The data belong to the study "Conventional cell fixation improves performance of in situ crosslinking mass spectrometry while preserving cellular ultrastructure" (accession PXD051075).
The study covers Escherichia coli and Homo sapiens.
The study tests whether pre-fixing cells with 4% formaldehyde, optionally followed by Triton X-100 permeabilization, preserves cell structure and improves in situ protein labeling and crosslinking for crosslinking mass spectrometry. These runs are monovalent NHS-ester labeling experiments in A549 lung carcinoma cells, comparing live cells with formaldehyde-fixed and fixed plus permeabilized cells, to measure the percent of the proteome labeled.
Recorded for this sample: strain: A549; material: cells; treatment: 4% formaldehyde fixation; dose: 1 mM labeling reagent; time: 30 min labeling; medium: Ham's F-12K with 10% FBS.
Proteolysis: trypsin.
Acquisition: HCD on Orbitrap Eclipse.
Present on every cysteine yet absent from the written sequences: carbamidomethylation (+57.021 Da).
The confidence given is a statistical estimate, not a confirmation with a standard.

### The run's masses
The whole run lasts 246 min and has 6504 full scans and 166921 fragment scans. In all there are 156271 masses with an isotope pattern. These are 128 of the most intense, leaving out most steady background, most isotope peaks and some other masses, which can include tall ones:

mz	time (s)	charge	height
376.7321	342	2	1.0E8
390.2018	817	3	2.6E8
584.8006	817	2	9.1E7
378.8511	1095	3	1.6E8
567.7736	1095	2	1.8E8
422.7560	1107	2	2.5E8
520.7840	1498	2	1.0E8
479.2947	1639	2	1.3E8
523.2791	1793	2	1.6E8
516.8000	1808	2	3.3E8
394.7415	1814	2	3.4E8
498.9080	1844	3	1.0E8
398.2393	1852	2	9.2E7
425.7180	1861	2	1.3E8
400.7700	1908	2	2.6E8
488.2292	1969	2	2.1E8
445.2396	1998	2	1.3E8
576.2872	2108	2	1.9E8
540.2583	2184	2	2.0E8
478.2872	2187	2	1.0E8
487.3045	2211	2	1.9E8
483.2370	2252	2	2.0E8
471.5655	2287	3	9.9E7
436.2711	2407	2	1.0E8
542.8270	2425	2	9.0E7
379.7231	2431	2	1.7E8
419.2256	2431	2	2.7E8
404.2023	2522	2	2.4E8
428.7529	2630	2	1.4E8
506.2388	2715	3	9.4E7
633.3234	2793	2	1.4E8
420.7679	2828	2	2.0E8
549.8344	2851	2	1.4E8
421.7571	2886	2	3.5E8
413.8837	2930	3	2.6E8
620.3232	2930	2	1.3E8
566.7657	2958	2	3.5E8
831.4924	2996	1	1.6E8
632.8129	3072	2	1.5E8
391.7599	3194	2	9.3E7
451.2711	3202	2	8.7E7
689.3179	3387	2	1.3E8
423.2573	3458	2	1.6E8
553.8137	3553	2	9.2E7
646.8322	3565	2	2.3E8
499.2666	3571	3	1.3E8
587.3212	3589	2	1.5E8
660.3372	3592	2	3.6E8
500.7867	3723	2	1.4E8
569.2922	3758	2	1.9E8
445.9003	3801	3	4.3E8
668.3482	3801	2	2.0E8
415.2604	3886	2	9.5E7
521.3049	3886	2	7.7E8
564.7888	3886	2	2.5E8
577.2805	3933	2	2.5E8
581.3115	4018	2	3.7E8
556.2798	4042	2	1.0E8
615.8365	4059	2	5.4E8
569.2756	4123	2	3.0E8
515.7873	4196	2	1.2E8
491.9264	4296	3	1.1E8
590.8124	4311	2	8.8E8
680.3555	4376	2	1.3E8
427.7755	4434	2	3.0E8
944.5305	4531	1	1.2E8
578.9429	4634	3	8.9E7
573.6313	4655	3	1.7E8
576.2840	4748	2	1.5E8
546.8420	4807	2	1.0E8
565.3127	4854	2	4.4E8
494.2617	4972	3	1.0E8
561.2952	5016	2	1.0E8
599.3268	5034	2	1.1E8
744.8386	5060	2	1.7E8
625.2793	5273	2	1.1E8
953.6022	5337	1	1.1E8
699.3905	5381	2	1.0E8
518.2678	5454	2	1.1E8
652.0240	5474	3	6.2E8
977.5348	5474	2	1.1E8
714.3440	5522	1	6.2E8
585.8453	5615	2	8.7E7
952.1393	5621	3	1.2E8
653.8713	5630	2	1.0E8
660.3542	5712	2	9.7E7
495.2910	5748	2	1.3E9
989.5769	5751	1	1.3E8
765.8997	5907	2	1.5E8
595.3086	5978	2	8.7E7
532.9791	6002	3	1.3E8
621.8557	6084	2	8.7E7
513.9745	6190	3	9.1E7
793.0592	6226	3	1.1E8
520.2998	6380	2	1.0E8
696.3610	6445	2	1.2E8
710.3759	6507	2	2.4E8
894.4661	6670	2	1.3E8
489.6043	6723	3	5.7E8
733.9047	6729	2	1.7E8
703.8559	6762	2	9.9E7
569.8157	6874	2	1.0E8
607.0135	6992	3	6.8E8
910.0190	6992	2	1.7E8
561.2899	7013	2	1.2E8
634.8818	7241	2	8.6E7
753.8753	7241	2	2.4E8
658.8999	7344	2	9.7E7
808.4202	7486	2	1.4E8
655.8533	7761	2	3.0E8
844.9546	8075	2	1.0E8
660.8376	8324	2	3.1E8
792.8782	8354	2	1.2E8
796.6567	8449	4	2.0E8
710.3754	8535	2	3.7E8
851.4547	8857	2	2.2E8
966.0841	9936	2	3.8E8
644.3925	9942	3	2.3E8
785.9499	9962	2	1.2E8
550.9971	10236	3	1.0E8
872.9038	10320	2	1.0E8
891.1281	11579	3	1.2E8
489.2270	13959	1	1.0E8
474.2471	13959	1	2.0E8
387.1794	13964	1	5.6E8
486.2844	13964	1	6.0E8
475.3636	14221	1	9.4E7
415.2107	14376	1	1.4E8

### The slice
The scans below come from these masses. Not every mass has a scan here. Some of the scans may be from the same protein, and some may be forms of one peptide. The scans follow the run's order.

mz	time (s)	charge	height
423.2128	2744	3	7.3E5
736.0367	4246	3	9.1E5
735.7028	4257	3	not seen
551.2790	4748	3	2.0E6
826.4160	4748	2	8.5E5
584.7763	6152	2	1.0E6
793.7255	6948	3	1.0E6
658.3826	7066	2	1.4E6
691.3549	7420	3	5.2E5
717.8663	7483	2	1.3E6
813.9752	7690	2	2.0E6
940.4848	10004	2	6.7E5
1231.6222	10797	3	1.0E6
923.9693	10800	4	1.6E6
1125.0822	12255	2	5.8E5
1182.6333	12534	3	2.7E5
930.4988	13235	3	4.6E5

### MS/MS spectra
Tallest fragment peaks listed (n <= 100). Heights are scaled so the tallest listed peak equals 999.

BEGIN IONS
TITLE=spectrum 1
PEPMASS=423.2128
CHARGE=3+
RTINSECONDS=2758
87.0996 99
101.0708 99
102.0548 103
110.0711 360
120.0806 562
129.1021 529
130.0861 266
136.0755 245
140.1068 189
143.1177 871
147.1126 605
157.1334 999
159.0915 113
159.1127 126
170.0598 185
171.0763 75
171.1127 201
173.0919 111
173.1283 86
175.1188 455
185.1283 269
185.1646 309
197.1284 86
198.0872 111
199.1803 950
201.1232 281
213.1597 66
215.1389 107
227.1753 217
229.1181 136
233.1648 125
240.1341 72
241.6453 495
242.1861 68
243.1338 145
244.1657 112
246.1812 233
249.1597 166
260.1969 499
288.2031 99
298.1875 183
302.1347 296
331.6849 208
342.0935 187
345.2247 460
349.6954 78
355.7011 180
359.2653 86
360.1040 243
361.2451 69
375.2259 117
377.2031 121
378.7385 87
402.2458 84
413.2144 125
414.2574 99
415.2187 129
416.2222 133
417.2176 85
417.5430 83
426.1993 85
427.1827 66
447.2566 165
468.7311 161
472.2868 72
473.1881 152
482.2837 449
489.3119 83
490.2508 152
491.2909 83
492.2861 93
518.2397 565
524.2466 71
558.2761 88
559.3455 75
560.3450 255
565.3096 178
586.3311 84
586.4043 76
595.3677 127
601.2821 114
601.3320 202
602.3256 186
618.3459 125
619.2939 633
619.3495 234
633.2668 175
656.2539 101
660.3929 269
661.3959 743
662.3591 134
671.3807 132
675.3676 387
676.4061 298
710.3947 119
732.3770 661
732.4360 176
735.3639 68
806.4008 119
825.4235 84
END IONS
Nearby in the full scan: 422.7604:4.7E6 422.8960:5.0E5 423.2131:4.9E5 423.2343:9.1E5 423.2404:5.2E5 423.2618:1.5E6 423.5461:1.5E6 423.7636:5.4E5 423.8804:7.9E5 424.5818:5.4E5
Proposed peptide: ASTKM(ox)LEDDLK with an M+1 precursor (0.90)
Identified fragments: 102.0548 imm E, 129.1021 y1-H2O, 130.0861 y1-NH3, 147.1126 y1, 242.1861 y2-H2O, 260.1969 y2, 375.2259 y3, 490.2508 y4, 601.2821 y5-H2O, 619.2939 y5, 732.3770 y6

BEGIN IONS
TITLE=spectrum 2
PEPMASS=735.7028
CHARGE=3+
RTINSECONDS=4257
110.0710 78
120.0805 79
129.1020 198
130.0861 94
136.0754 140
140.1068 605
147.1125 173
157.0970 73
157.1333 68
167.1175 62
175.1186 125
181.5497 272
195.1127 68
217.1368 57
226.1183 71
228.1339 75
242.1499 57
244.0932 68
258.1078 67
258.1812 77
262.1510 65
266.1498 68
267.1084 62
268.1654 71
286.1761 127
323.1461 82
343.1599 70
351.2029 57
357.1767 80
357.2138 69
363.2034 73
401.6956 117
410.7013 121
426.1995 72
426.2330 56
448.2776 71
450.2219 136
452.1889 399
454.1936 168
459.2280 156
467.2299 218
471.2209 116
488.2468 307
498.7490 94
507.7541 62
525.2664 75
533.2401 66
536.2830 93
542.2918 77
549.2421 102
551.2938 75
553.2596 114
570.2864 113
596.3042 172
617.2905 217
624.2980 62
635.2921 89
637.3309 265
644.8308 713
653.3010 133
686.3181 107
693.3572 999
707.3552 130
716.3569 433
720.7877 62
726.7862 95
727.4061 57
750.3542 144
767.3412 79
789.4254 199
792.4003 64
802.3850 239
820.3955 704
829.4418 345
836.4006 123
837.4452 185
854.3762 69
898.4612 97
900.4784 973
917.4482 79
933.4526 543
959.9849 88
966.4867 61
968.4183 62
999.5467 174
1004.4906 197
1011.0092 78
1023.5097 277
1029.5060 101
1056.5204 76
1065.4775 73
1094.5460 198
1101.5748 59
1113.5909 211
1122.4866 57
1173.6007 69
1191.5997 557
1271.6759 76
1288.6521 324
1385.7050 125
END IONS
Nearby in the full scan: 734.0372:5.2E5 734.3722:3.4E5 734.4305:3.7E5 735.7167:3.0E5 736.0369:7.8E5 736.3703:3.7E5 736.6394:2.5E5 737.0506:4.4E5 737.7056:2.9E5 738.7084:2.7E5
Proposed peptide: GQHEPSK(prop)PPPAGETVTGGFGAK (0.90)
Identified fragments: 110.0710 imm H, 120.0805 imm F, 129.1020 y1-H2O, 130.0861 y1-NH3, 147.1125 y1, 167.1175 internal-PP-CO, 195.1127 internal-PP, 226.1183 internal-PAG, 258.1078 internal-AGE, 266.1498 internal-PPA, 267.1084 internal-HE, 323.1461 b3, 363.2034 internal-PPPA, 401.6956 b7-H2O²⁺, 410.7013 b7²⁺, 450.2219 b8-H2O²⁺, 452.1889 b4, 459.2280 b8²⁺, 498.7490 b9-H2O²⁺, 507.7541 b9²⁺, 536.2830 y6, 549.2421 b5, 553.2596 internal-PPAGET, 596.3042 y13²⁺, 637.3309 y7, 644.8308 y14²⁺, 693.3572 y15²⁺, 792.4003 a7, 802.3850 b7-H2O, 820.3955 b7, 837.4452 y9, 917.4482 b8, 966.4867 y10, 1023.5097 y11, 1094.5460 y12, 1173.6007 y13-H2O, 1191.5997 y13, 1288.6521 y14, 1385.7050 y15

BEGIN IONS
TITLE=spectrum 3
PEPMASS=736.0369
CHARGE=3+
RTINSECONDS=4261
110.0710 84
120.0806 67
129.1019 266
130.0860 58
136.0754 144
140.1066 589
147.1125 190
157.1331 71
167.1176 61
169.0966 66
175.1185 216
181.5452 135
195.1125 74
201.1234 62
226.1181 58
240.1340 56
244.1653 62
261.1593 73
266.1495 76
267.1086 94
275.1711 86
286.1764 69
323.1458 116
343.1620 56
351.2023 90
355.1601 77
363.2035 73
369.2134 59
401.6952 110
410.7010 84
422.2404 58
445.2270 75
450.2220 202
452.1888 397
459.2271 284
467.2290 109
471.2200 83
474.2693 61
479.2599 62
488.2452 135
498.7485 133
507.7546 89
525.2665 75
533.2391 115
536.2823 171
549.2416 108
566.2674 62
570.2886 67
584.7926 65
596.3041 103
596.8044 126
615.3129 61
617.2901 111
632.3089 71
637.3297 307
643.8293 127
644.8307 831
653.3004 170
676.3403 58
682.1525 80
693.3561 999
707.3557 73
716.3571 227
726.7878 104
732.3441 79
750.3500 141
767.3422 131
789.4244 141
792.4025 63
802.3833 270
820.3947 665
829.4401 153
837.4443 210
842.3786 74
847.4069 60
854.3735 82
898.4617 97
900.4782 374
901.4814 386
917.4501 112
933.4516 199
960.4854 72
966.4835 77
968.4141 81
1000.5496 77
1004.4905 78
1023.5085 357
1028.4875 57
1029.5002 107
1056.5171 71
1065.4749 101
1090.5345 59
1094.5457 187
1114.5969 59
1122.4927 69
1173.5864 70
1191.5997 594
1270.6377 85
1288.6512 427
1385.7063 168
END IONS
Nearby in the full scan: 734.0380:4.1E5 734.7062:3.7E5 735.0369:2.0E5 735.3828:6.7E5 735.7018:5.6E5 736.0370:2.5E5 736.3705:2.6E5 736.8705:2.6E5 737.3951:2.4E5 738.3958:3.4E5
Proposed peptide: GQHEPSK(prop)PPPAGETVTGGFGAK with an M+1 precursor (0.90)
Identified fragments: 110.0710 imm H, 120.0806 imm F, 129.1019 y1-H2O, 130.0860 y1-NH3, 147.1125 y1, 167.1176 internal-PP-CO, 169.0966 internal-PA, 195.1125 internal-PP, 201.1234 y2-NH3, 226.1181 internal-PAG, 240.1340 y5²⁺, 266.1495 internal-PPA, 267.1086 internal-HE, 275.1711 y3, 323.1458 b3, 351.2023 internal-PSK(prop)-H2O, 355.1601 internal-PAGE, 363.2035 internal-PPPA, 369.2134 internal-PSK(prop), 401.6952 b7-H2O²⁺, 410.7010 b7²⁺, 422.2404 y4, 450.2220 b8-H2O²⁺, 452.1888 b4, 459.2271 b8²⁺, 479.2599 y5, 498.7485 b9-H2O²⁺, 507.7546 b9²⁺, 536.2823 y6, 549.2416 b5, 596.3041 y13²⁺, 596.8044 y13²⁺ isotope, 637.3297 y7, 644.8307 y14²⁺, 693.3561 y15²⁺, 792.4025 a7, 802.3833 b7-H2O, 820.3947 b7, 837.4443 y9, 917.4501 b8, 966.4835 y10, 1023.5085 y11, 1094.5457 y12, 1173.5864 y13-H2O, 1191.5997 y13, 1270.6377 y14-H2O, 1288.6512 y14, 1385.7063 y15

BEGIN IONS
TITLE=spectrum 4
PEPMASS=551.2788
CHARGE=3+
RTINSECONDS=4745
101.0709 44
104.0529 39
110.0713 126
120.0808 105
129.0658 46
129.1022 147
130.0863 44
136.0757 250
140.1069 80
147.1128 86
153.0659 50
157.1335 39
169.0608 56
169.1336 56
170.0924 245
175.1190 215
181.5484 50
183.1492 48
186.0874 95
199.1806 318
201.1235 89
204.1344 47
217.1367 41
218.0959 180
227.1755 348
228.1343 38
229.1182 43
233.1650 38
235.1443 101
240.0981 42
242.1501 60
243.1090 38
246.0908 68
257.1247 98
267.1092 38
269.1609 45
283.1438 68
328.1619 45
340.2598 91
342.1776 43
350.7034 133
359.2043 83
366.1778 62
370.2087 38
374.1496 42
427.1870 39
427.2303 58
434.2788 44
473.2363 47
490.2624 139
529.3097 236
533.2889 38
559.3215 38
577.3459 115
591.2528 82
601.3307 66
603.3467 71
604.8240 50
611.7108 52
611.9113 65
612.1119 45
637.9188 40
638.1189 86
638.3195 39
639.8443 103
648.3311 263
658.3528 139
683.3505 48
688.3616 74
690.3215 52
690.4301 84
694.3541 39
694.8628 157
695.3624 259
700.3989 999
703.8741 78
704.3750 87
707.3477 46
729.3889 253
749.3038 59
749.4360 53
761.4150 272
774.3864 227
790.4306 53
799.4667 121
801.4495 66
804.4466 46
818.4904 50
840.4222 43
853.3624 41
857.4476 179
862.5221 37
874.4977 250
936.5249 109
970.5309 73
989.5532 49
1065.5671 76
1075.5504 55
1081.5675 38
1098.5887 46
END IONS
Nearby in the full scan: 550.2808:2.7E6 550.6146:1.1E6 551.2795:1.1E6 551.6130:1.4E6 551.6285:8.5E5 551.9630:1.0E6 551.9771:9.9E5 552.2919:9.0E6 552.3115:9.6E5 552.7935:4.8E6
Proposed peptide: NMQNVEHVPLSLDR (0.99)
Identified fragments: 101.0709 imm Q, 104.0529 imm M, 110.0713 imm H, 175.1190 y1, 218.0959 a2, 246.0908 b2, 342.1776 internal-QNV, 350.7034 y6²⁺, 366.1778 internal-VEH, 374.1496 b3, 427.1870 b7²⁺, 473.2363 y4-NH3, 490.2624 y4, 533.2889 y9²⁺, 603.3467 y5, 639.8443 y11²⁺, 694.8628 y12-H2O²⁺, 695.3624 y12-NH3²⁺, 700.3989 y6, 703.8741 y12²⁺, 704.3750 y12²⁺ isotope, 799.4667 y7, 853.3624 b7, 936.5249 y8, 1065.5671 y9
Another precursor seems to contribute: GQAAVQQLQAEGLSPR/3 at m/z 551.63, with 186.0874 b2, 257.1247 b3, 328.1619 b4, 359.2043 y3, 427.2303 b5, 529.3097 y5, 658.3528 y6, 683.3505 b7, 729.3889 y7, 857.4476 y8, 970.5309 y9, 1098.5887 y10

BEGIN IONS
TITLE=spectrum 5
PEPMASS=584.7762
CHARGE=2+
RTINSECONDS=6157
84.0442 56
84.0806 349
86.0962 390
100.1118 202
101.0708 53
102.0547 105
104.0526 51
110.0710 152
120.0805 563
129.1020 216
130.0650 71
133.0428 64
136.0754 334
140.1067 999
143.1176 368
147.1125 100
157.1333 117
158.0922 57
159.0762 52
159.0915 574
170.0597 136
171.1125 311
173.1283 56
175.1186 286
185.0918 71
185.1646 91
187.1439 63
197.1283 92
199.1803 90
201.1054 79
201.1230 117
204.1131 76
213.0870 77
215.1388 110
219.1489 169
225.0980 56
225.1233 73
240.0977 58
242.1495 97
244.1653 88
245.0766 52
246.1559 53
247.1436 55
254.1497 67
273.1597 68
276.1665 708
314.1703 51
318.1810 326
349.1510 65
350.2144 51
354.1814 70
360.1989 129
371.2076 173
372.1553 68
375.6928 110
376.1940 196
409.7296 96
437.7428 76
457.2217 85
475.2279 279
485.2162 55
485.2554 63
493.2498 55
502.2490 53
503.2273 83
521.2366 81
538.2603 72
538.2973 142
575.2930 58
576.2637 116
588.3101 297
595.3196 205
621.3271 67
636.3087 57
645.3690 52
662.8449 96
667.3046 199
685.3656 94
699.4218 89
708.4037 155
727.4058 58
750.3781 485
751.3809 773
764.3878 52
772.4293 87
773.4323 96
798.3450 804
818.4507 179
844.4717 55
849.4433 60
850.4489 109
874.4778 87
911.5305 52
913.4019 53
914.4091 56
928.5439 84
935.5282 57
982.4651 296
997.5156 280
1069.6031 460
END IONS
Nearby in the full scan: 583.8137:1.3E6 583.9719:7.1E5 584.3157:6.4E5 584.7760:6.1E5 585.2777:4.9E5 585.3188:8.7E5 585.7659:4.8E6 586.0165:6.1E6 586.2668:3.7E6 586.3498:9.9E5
Proposed peptide: WK(prop)MEFDTR (0.90)
Identified fragments: 84.0442 imm E-H2O, 102.0547 imm E, 104.0526 imm M, 120.0805 imm F, 158.0922 y1-NH3, 159.0915 imm W, 175.1186 y1, 276.1665 y2, 354.1814 b2-NH3, 371.2076 b2, 485.2162 b3-NH3, 502.2490 b3, 521.2366 y4-NH3, 538.2603 y4, 576.2637 precursor-NH3²⁺, 667.3046 y5, 798.3450 y6, 982.4651 y7

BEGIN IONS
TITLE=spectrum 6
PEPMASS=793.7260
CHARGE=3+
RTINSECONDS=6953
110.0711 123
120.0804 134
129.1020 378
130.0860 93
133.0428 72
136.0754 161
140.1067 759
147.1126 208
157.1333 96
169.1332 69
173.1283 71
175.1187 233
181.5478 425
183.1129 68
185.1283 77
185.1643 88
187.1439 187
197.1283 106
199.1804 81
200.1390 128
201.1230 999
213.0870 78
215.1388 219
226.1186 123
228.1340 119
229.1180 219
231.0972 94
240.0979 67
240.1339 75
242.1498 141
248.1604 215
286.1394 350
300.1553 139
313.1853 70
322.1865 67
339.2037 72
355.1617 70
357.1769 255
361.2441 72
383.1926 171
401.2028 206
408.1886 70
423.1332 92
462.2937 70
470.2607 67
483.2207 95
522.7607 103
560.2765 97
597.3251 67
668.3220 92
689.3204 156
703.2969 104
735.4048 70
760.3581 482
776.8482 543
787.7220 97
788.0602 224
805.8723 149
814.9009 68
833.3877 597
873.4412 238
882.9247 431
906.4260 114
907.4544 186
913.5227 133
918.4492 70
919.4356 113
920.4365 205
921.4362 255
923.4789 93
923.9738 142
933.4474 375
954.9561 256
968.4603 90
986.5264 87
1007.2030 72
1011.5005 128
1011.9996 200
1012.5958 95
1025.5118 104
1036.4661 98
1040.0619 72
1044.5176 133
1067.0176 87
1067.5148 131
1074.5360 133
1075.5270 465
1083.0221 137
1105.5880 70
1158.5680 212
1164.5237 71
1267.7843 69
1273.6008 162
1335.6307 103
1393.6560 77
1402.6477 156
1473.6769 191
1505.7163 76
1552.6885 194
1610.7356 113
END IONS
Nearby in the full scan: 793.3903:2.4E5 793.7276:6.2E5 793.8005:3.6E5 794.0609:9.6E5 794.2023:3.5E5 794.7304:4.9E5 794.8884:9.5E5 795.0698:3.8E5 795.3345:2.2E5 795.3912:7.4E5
Proposed peptide: LTDK(prop)TVIGCSGFHGDCLTLTK (0.90)
Identified fragments: 110.0711 imm H, 120.0804 imm F, 129.1020 y1-H2O, 130.0860 y1-NH3, 133.0428 imm C(cam), 147.1126 y1, 187.1439 a2, 197.1283 b2-H2O, 215.1388 b2, 248.1604 y2, 361.2441 y3, 383.1926 internal-TDK(prop)-H2O, 401.2028 internal-TDK(prop), 462.2937 y4, 522.7607 y9²⁺, 597.3251 b5-H2O, 735.4048 y6, 776.8482 y14²⁺, 787.7220 precursor-H2O³⁺, 788.0602 precursor-H2O³⁺ isotope, 833.3877 y15²⁺, 882.9247 y16²⁺, 907.4544 y8, 933.4474 y17²⁺, 1025.5118 y18²⁺, 1044.5176 y9, 1083.0221 y19²⁺, 1335.6307 y12, 1552.6885 y14

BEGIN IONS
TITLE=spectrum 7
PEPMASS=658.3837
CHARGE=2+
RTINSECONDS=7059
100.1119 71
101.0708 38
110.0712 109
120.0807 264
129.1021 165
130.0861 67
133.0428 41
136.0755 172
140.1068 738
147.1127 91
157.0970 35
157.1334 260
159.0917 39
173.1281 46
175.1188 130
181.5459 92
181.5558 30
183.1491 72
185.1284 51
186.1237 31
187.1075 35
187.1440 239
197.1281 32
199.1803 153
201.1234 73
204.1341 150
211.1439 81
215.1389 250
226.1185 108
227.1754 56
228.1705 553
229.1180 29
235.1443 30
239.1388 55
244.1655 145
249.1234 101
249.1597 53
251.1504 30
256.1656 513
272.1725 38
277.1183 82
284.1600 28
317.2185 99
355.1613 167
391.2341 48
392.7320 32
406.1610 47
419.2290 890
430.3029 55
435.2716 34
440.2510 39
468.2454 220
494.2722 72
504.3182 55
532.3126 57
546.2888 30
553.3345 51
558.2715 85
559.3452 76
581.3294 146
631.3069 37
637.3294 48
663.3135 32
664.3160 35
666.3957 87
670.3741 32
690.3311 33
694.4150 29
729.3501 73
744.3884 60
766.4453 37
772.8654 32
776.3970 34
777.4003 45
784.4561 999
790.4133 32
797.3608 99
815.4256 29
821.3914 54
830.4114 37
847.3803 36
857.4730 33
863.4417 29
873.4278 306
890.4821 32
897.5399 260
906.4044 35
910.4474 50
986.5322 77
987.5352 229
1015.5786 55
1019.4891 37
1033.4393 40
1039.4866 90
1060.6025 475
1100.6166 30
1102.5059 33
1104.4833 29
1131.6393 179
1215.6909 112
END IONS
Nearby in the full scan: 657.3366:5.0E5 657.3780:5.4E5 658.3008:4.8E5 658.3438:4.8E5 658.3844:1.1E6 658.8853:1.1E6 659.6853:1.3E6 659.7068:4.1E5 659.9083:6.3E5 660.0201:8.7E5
Proposed peptide: K(prop)AYLPQELLGK (0.90)
Identified fragments: 101.0708 imm Q, 129.1021 y1-H2O, 130.0861 y1-NH3, 136.0755 imm Y, 147.1127 y1, 157.1334 a1, 183.1491 internal-LP-CO, 186.1237 y2-H2O, 187.1075 y2-NH3, 199.1803 internal-LL-CO, 204.1341 y2, 211.1439 internal-LP, 226.1185 internal-PQ, 227.1754 internal-LL, 228.1705 a2, 239.1388 b2-NH3, 256.1656 b2, 317.2185 y3, 355.1613 internal-PQE, 391.2341 a3, 392.7320 y7²⁺, 419.2290 b3, 430.3029 y4, 468.2454 internal-LPQE, 504.3182 a4, 532.3126 b4, 559.3452 y5, 581.3294 internal-PQELL, 670.3741 y6-NH3, 766.4453 y7-H2O, 784.4561 y7, 897.5399 y8, 1060.6025 y9, 1131.6393 y10

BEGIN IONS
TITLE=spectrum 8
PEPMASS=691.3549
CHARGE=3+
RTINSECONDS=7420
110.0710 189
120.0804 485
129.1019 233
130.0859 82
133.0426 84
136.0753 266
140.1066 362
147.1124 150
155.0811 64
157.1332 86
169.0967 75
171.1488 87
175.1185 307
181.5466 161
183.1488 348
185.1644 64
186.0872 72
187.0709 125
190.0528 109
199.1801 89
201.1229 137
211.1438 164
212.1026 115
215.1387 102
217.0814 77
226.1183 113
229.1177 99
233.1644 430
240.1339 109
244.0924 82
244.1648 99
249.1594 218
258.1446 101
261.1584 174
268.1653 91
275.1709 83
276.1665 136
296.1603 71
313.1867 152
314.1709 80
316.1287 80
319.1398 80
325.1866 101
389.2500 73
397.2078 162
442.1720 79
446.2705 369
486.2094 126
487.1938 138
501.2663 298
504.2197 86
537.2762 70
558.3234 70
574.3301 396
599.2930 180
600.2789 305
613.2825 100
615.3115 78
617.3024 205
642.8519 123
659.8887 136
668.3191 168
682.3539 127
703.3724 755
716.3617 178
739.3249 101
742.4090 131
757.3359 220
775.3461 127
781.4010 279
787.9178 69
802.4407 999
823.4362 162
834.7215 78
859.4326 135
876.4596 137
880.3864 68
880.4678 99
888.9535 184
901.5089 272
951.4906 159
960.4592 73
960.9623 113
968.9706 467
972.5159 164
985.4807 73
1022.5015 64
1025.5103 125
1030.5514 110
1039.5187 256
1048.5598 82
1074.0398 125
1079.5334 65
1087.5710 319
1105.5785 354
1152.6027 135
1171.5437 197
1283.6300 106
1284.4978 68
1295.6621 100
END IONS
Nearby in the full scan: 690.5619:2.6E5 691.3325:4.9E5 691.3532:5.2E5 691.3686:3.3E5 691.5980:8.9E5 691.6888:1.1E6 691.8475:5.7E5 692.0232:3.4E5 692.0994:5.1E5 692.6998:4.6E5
Proposed peptide: ESTEK(prop)GSPLGEVVEQGITR (0.85)
Identified fragments: 175.1185 y1, 217.0814 b2, 268.1653 internal-PLG, 276.1665 y2, 389.2500 y3, 397.2078 internal-PLGE, 446.2705 y4, 574.3301 y5, 613.2825 b5-H2O, 703.3724 y6, 757.3359 b7-H2O, 775.3461 b7, 802.4407 y7, 901.5089 y8, 985.4807 b9, 1030.5514 y9, 1087.5710 y10, 1171.5437 b11

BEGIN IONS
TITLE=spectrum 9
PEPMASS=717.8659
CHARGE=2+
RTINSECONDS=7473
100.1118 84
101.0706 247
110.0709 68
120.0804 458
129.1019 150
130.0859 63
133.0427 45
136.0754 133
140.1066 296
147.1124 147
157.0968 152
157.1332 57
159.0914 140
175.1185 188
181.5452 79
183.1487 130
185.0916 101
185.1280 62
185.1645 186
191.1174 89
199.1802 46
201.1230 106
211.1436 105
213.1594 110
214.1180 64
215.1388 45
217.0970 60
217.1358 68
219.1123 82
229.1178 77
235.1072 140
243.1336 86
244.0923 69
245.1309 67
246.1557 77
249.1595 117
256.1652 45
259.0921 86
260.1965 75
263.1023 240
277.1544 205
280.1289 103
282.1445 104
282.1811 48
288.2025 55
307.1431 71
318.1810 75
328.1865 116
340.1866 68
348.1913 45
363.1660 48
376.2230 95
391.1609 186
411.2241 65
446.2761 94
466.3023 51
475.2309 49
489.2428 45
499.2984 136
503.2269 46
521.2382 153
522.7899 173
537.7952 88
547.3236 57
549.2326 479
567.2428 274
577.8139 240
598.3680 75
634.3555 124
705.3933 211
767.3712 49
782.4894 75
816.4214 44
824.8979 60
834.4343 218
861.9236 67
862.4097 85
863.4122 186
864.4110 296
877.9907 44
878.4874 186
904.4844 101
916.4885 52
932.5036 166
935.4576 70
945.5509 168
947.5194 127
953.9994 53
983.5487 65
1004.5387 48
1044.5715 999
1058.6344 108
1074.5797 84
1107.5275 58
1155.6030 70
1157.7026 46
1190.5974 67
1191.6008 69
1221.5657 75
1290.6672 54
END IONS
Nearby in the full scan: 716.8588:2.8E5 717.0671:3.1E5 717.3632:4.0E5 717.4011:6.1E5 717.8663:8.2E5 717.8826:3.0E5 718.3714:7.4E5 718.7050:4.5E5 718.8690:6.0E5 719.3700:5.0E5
Proposed peptide: FDQPLEASTWLK (0.99)
Identified fragments: 101.0706 imm Q, 120.0804 imm F, 129.1019 y1-H2O, 130.0859 y1-NH3, 147.1124 y1, 159.0914 imm W, 235.1072 a2, 260.1965 y2, 263.1023 b2, 340.1866 internal-PLE, 363.1660 a3, 391.1609 b3, 411.2241 internal-PLEA, 446.2761 y3, 522.7899 y9²⁺, 547.3236 y4, 577.8139 y10-H2O²⁺, 634.3555 y5, 705.3933 y6, 816.4214 y7-H2O, 834.4343 y7, 947.5194 y8, 1044.5715 y9, 1155.6030 y10-NH3

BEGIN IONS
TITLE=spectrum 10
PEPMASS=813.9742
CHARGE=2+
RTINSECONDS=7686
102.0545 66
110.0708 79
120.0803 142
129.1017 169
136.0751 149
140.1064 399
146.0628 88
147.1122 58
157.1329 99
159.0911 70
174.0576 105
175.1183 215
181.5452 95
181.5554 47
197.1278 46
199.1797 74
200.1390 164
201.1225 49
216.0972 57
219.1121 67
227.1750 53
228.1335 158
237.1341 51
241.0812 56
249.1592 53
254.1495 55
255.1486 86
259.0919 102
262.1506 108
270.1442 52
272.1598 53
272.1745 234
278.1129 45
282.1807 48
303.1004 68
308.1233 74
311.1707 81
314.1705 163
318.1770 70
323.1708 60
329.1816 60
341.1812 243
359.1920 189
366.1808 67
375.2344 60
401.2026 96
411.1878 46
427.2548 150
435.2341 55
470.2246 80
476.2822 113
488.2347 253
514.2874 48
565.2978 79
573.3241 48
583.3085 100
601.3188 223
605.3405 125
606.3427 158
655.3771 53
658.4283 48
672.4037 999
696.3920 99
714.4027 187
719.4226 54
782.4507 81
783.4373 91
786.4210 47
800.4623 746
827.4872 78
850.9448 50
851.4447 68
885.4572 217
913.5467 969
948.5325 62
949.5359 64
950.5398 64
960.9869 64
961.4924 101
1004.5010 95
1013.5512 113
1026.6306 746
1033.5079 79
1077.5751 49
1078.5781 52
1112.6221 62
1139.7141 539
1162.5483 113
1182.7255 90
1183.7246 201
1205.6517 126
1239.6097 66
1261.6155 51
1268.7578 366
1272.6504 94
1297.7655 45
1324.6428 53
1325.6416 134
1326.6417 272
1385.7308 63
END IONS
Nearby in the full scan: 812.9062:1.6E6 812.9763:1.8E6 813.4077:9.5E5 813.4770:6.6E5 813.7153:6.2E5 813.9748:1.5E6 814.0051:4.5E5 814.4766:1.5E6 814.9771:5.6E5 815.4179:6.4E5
Proposed peptide: SSK(prop)ELLLQPVTISR (0.90)
Identified fragments: 102.0545 imm E, 175.1183 y1, 197.1278 internal-PV, 199.1797 internal-LL-CO, 201.1225 internal-VT, 227.1750 internal-LL, 254.1495 internal-SK(prop)-H2O, 262.1506 y2, 272.1598 internal-SK(prop), 314.1705 internal-K(prop)E, 341.1812 b3-H2O, 359.1920 b3, 375.2344 y3, 401.2026 internal-SK(prop)E, 427.2548 internal-K(prop)EL, 470.2246 b4-H2O, 476.2822 y4, 488.2347 b4, 514.2874 internal-SK(prop)EL, 573.3241 a5, 583.3085 b5-H2O, 601.3188 b5, 655.3771 y6-NH3, 672.4037 y6, 696.3920 b6-H2O, 714.4027 b6, 782.4507 y7-H2O, 783.4373 y7-NH3, 800.4623 y7, 827.4872 b7, 913.5467 y8, 1026.6306 y9, 1139.7141 y10, 1268.7578 y11

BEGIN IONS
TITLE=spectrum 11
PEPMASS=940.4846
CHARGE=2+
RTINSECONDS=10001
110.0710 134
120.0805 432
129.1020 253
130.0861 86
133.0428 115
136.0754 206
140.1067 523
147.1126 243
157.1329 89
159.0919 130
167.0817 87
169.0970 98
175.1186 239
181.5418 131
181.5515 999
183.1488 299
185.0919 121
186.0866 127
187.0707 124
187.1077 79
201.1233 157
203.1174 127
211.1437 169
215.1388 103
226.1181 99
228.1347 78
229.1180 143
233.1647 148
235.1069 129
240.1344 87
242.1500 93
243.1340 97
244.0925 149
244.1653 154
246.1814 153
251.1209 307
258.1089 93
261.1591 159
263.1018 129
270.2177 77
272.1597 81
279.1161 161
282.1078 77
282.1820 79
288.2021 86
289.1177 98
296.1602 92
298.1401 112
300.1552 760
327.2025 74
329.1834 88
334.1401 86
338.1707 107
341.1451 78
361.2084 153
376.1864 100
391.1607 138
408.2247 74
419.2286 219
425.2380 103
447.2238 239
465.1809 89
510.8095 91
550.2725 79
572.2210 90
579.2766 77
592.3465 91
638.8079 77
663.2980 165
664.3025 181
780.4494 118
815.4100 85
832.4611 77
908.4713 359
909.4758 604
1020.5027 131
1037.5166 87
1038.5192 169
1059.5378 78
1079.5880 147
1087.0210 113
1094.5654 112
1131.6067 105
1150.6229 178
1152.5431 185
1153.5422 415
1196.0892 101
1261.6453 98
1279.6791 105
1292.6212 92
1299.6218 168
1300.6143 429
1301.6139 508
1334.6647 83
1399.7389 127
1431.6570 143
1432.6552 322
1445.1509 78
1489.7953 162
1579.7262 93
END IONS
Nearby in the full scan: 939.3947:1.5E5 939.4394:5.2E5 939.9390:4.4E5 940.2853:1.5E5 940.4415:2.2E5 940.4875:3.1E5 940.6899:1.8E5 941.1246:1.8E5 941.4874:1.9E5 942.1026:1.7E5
Proposed peptide: FDQPLEASTWLK(prop)NFK (0.40)
Identified fragments: 120.0805 imm F, 129.1020 y1-H2O, 130.0861 y1-NH3, 147.1126 y1, 159.0919 imm W, 235.1069 a2, 263.1018 b2, 391.1607 b3, 408.2247 y3, 592.3465 y4, 1079.5880 y8, 1150.6229 y9, 1261.6453 y10-H2O, 1279.6791 y10, 1489.7953 y12

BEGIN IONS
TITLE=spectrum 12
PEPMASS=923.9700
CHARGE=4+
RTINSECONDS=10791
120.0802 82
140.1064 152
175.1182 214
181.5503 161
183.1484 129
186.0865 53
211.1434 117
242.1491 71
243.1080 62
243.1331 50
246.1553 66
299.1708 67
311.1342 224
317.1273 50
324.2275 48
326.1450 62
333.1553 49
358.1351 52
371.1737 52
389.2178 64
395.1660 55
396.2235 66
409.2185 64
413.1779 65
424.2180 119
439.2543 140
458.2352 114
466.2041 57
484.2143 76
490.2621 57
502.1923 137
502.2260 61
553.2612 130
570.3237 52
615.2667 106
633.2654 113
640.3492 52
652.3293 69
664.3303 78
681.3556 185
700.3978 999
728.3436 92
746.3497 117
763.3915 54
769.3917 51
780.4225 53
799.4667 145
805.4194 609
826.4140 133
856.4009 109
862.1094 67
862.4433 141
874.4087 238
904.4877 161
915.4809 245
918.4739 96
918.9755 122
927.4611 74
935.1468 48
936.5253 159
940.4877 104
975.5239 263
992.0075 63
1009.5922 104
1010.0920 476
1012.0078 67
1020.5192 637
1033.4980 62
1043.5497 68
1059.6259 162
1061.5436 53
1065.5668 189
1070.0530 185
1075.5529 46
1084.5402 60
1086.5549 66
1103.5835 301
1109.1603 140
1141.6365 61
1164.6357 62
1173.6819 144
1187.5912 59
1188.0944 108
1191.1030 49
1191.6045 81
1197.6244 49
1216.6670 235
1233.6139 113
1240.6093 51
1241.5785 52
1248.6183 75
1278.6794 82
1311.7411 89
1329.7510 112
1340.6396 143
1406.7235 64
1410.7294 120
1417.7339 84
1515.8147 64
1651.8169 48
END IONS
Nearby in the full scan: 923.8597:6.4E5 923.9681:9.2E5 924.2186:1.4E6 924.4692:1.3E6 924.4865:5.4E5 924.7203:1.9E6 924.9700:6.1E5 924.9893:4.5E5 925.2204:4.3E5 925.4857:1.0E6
Compared with scan 4, this peptide measures about 2041.04 Da heavier. The peaks in common include scan 4's y1, y4, y6, y7, y8 and y9.
Proposed peptide: AGGSASAMLQPLLDNQVGFK(prop)NMQNVEHVPLSLDR (0.90)
Identified fragments: 120.0802 imm F, 175.1182 y1, 186.0865 b3, 324.2275 internal-PLL, 326.1450 b5-H2O, 358.1351 internal-DNQ, 389.2178 internal-GFK(prop), 413.1779 b6-H2O, 439.2543 internal-PLLD, 484.2143 b7-H2O, 490.2621 y4, 502.2260 b7, 633.2654 b8, 681.3556 internal-PLLDNQ, 700.3978 y6, 728.3436 b9-H2O, 746.3497 b9, 769.3917 y13²⁺, 799.4667 y7, 826.4140 y14²⁺, 856.4009 b10-H2O, 874.4087 b10, 918.4739 y15²⁺, 918.9755 y15²⁺ isotope, 936.5253 y8, 940.4877 y24³⁺, 992.0075 y16²⁺, 1012.0078 y17-NH3²⁺, 1020.5192 y17²⁺, 1061.5436 y18-NH3²⁺, 1065.5668 y9, 1070.0530 y18²⁺, 1084.5402 b12, 1164.6357 y10, 1191.1030 y20²⁺, 1191.6045 y20²⁺ isotope, 1197.6244 b13, 1248.6183 y21²⁺, 1278.6794 y11, 1651.8169 y14

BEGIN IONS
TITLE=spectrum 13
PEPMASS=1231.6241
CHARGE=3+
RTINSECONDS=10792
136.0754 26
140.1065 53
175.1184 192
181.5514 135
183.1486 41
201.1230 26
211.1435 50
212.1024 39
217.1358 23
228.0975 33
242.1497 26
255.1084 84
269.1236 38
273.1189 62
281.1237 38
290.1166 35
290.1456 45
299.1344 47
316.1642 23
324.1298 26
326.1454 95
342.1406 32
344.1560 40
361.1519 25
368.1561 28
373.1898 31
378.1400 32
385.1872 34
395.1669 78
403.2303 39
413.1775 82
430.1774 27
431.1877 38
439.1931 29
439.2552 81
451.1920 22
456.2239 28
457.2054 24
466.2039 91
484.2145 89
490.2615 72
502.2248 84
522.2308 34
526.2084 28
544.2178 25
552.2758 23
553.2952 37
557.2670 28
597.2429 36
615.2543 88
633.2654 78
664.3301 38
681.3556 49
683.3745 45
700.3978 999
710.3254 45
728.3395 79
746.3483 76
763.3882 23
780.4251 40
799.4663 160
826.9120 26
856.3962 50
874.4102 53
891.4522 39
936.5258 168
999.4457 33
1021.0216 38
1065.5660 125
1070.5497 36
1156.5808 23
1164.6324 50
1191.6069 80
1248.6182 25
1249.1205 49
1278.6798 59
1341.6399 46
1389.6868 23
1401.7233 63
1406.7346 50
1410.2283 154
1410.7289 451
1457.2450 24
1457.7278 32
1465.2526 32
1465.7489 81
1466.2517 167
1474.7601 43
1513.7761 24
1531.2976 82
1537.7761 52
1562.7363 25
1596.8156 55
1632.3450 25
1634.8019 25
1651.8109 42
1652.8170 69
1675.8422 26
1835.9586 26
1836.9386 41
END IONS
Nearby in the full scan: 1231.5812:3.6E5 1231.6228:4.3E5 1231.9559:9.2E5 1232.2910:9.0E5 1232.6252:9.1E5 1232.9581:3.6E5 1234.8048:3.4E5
Same neutral mass as scan 12, in a different charge state and at about the same time. Shared peaks include that scan's y6, y7, y8, y9, y10, y11, y14 and y21²⁺.
Proposed peptide: AGGSASAMLQPLLDNQVGFK(prop)NMQNVEHVPLSLDR (0.90)
Identified fragments: 175.1184 y1, 183.1486 internal-PL-CO, 201.1230 internal-LS, 211.1435 internal-PL, 242.1497 internal-LQ, 255.1084 b4-H2O, 273.1189 b4, 290.1166 internal-SAM, 290.1456 y2, 326.1454 b5-H2O, 344.1560 b5, 361.1519 internal-ASAM, 373.1898 internal-MLQ, 403.2303 y3, 413.1775 b6-H2O, 431.1877 b6, 439.2552 internal-PLLD, 457.2054 internal-DNQV, 484.2145 b7-H2O, 490.2615 y4, 502.2248 b7, 553.2952 internal-PLLDN, 615.2543 b8-H2O, 633.2654 b8, 681.3556 internal-PLLDNQ, 683.3745 y6-NH3, 700.3978 y6, 728.3395 b9-H2O, 746.3483 b9, 799.4663 y7, 856.3962 b10-H2O, 874.4102 b10, 936.5258 y8, 1065.5660 y9, 1164.6324 y10, 1248.6182 y21²⁺, 1249.1205 y21²⁺ isotope, 1278.6798 y11, 1401.7233 y24-NH3²⁺, 1406.7346 y12, 1410.2283 y24²⁺, 1410.7289 y24²⁺ isotope, 1465.2526 y25-H2O²⁺, 1465.7489 y25-NH3²⁺, 1466.2517 y25-NH3²⁺ isotope, 1537.7761 y13, 1634.8019 y14-NH3, 1651.8109 y14, 1652.8170 y14 isotope

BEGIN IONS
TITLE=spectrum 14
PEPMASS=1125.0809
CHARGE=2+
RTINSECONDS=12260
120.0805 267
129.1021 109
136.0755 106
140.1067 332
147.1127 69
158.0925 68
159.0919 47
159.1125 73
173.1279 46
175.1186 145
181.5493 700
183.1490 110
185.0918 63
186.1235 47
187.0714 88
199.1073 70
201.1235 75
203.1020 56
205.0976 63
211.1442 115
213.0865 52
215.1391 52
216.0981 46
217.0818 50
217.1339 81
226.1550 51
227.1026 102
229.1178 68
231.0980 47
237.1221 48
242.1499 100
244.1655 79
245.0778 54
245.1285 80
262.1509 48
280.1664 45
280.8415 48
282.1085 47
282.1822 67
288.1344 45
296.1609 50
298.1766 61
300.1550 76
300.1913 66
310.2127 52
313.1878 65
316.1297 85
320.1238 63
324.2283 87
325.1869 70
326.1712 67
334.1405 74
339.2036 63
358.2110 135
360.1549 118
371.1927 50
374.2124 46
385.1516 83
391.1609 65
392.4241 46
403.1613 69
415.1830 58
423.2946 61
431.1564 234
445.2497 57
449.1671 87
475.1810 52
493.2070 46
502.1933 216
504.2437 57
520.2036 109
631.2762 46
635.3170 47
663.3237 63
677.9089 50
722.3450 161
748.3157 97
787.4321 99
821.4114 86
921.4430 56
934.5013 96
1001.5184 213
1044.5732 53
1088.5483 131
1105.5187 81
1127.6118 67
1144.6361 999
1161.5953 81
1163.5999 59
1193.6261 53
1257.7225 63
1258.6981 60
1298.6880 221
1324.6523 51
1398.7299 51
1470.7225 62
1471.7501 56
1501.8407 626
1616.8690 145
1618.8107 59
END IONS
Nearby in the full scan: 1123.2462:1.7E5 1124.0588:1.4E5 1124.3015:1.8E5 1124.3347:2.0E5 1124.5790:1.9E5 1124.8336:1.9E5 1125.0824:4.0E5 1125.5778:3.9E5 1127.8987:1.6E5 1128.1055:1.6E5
Proposed peptide: EGFDALDPFIPILVSNYNPK (0.99)
Identified fragments: 120.0805 imm F, 129.1021 y1-H2O, 136.0755 imm Y, 147.1127 y1, 187.0714 b2, 226.1550 y2-H2O, 244.1655 y2, 282.1822 internal-LVS-H2O, 300.1550 internal-DAL, 300.1913 internal-LVS, 316.1297 b3-H2O, 320.1238 internal-GFD, 324.2283 internal-IPI, 326.1712 internal-LDP, 334.1405 b3, 358.2110 y3, 360.1549 internal-DPF, 391.1609 internal-GFDA, 415.1830 internal-DALD, 423.2946 internal-PILV, 431.1564 b4-H2O, 449.1671 b4, 502.1933 b5-H2O, 504.2437 y4-NH3, 520.2036 b5, 635.3170 y5, 722.3450 y6, 748.3157 b7, 821.4114 y7, 934.5013 y8, 1105.5187 b10, 1127.6118 y10-NH3, 1144.6361 y10, 1257.7225 y11, 1501.8407 y13, 1616.8690 y14

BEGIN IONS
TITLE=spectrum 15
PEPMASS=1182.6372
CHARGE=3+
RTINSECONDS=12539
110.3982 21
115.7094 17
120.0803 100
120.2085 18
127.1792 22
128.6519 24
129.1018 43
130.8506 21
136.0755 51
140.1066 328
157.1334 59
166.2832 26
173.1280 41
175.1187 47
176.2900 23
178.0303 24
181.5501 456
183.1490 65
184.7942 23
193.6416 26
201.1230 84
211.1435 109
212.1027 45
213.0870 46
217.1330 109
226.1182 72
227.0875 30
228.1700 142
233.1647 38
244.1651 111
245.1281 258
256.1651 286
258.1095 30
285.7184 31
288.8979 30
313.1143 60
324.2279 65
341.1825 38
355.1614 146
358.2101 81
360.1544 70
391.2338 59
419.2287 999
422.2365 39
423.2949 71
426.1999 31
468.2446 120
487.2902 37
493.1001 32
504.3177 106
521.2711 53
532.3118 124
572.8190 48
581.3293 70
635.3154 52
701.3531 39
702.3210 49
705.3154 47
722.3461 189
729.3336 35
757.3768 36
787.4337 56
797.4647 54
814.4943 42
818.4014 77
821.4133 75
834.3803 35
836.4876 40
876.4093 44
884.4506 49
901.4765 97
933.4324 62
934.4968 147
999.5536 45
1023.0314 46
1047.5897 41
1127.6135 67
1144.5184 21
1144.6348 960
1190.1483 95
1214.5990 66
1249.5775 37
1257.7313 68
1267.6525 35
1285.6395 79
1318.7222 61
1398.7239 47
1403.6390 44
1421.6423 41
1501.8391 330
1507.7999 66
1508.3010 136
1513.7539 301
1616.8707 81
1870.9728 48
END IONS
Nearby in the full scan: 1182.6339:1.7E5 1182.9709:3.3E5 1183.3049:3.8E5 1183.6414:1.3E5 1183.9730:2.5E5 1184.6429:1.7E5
Compared with scan 7, the neutral mass is about 2230.14 Da heavier. Shared peaks include that scan's b2, b3 and b4. Moved by the same mass, divided by the ion's charge: scan 7's y7²⁺ to 1507.7999 (y27²⁺ here).
Proposed peptide: K(prop)AYLPQELLGKEGFDALDPFIPILVSNYNPK (0.90)
Identified fragments: 120.0803 imm F, 129.1018 y1-H2O, 136.0755 imm Y, 157.1334 a1, 183.1490 internal-LP-CO, 211.1435 internal-LP, 212.1027 internal-NP, 213.0870 internal-DP, 217.1330 internal-PF-CO, 226.1182 internal-PQ, 228.1700 a2, 244.1651 y2, 245.1281 internal-PF, 256.1651 b2, 258.1095 internal-QE, 324.2279 internal-IPI, 341.1825 y3-NH3, 355.1614 internal-PQE, 358.2101 y3, 360.1544 internal-DPF, 391.2338 a3, 419.2287 b3, 423.2949 internal-PILV, 468.2446 internal-LPQE, 504.3177 a4, 521.2711 y4, 532.3118 b4, 572.8190 y10²⁺, 581.3293 internal-PQELL, 635.3154 y5, 705.3154 y6-NH3, 722.3461 y6, 821.4133 y7, 934.4968 y8, 999.5536 b8, 1023.0314 b18²⁺, 1047.5897 y9, 1127.6135 y10-NH3, 1144.6348 y10, 1501.8391 y13, 1507.7999 y27²⁺, 1508.3010 y27²⁺ isotope, 1616.8707 y14

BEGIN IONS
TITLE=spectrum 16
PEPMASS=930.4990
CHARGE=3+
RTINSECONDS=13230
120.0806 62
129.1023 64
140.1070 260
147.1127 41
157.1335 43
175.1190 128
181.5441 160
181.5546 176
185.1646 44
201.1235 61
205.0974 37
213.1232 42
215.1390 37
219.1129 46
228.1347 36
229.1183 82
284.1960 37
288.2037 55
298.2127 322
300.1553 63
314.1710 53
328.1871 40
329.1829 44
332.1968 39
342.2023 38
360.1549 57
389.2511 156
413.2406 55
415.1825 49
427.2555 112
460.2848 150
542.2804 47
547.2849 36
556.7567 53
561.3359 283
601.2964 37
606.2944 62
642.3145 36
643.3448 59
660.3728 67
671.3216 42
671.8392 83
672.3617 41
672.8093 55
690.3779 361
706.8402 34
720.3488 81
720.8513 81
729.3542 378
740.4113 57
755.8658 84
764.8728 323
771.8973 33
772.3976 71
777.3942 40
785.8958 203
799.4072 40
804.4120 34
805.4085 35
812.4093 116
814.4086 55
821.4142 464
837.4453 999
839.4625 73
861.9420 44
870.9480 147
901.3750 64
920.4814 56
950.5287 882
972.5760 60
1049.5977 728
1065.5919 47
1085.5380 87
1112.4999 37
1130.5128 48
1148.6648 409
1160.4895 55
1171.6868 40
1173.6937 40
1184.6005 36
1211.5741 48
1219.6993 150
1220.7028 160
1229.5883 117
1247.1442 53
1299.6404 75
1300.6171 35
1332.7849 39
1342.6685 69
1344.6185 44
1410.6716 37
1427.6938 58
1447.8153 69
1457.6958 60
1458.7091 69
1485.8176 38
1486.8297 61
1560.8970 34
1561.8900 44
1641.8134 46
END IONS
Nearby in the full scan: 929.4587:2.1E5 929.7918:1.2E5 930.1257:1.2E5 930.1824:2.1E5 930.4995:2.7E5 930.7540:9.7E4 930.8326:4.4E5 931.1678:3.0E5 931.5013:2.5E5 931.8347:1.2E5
Proposed peptide: RCGGQGDLLSGSLGVLVHWALLAGPQK (0.60)
Identified fragments: 129.1023 y1-H2O, 147.1127 y1, 642.3145 b13-H2O²⁺, 671.3216 b14-NH3²⁺, 720.3488 b15-H2O²⁺, 720.8513 b15-NH3²⁺, 729.3542 b15²⁺, 777.3942 b16-NH3²⁺, 785.8958 b16²⁺, 1219.6993 y11, 1220.7028 y11 isotope, 1332.7849 y12, 1457.6958 b15, 1458.7091 b15 isotope
Another precursor seems to contribute: FGVEQDVDMVFASFIR/2 at m/z 930.45, with 175.1190 y1, 205.0974 b2, 288.2037 y2, 1085.5380 y9, 1184.6005 y10, 1299.6404 y11, 1427.6938 y12

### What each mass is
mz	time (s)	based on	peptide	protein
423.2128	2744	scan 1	ASTKM(ox)LEDDLK with an M+1 precursor	-
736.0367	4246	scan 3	GQHEPSK(prop)PPPAGETVTGGFGAK with an M+1 precursor	CCDC86
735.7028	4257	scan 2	GQHEPSK(prop)PPPAGETVTGGFGAK	CCDC86
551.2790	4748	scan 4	NMQNVEHVPLSLDR	PSMB1
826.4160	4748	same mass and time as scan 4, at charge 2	NMQNVEHVPLSLDR	PSMB1
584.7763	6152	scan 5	WK(prop)MEFDTR	NDUFS4
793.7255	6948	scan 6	LTDK(prop)TVIGCSGFHGDCLTLTK	PSMB1
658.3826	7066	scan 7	K(prop)AYLPQELLGK	DAP3
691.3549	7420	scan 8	ESTEK(prop)GSPLGEVVEQGITR	DAP3
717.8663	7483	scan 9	FDQPLEASTWLK	DAP3
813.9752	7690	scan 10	SSK(prop)ELLLQPVTISR	ARPC4
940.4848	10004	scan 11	FDQPLEASTWLK(prop)NFK (only a guess)	DAP3, if the peptide is right
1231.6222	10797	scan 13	AGGSASAMLQPLLDNQVGFK(prop)NMQNVEHVPLSLDR	PSMB1
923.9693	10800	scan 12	AGGSASAMLQPLLDNQVGFK(prop)NMQNVEHVPLSLDR	PSMB1
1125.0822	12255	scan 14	EGFDALDPFIPILVSNYNPK	DAP3
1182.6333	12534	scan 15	K(prop)AYLPQELLGKEGFDALDPFIPILVSNYNPK	DAP3
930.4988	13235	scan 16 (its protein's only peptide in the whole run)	RCGGQGDLLSGSLGVLVHWALLAGPQK (uncertain)	NAXD, if the peptide is right (rests on one peptide)

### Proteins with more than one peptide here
- Scans 4, 6, 12 and 13: 3 peptides of Proteasome subunit beta type-1 (PSMB1, P20618). These scans cover residues 74-94 and 165-198 of its 241 residues.
- Scans 7, 8, 9, 14 and 15: 5 peptides of Small ribosomal subunit protein mS29 (DAP3, P51398). These scans cover residues 178-189, 214-232 and 321-351 of its 398 residues. Scan 11 may belong here too.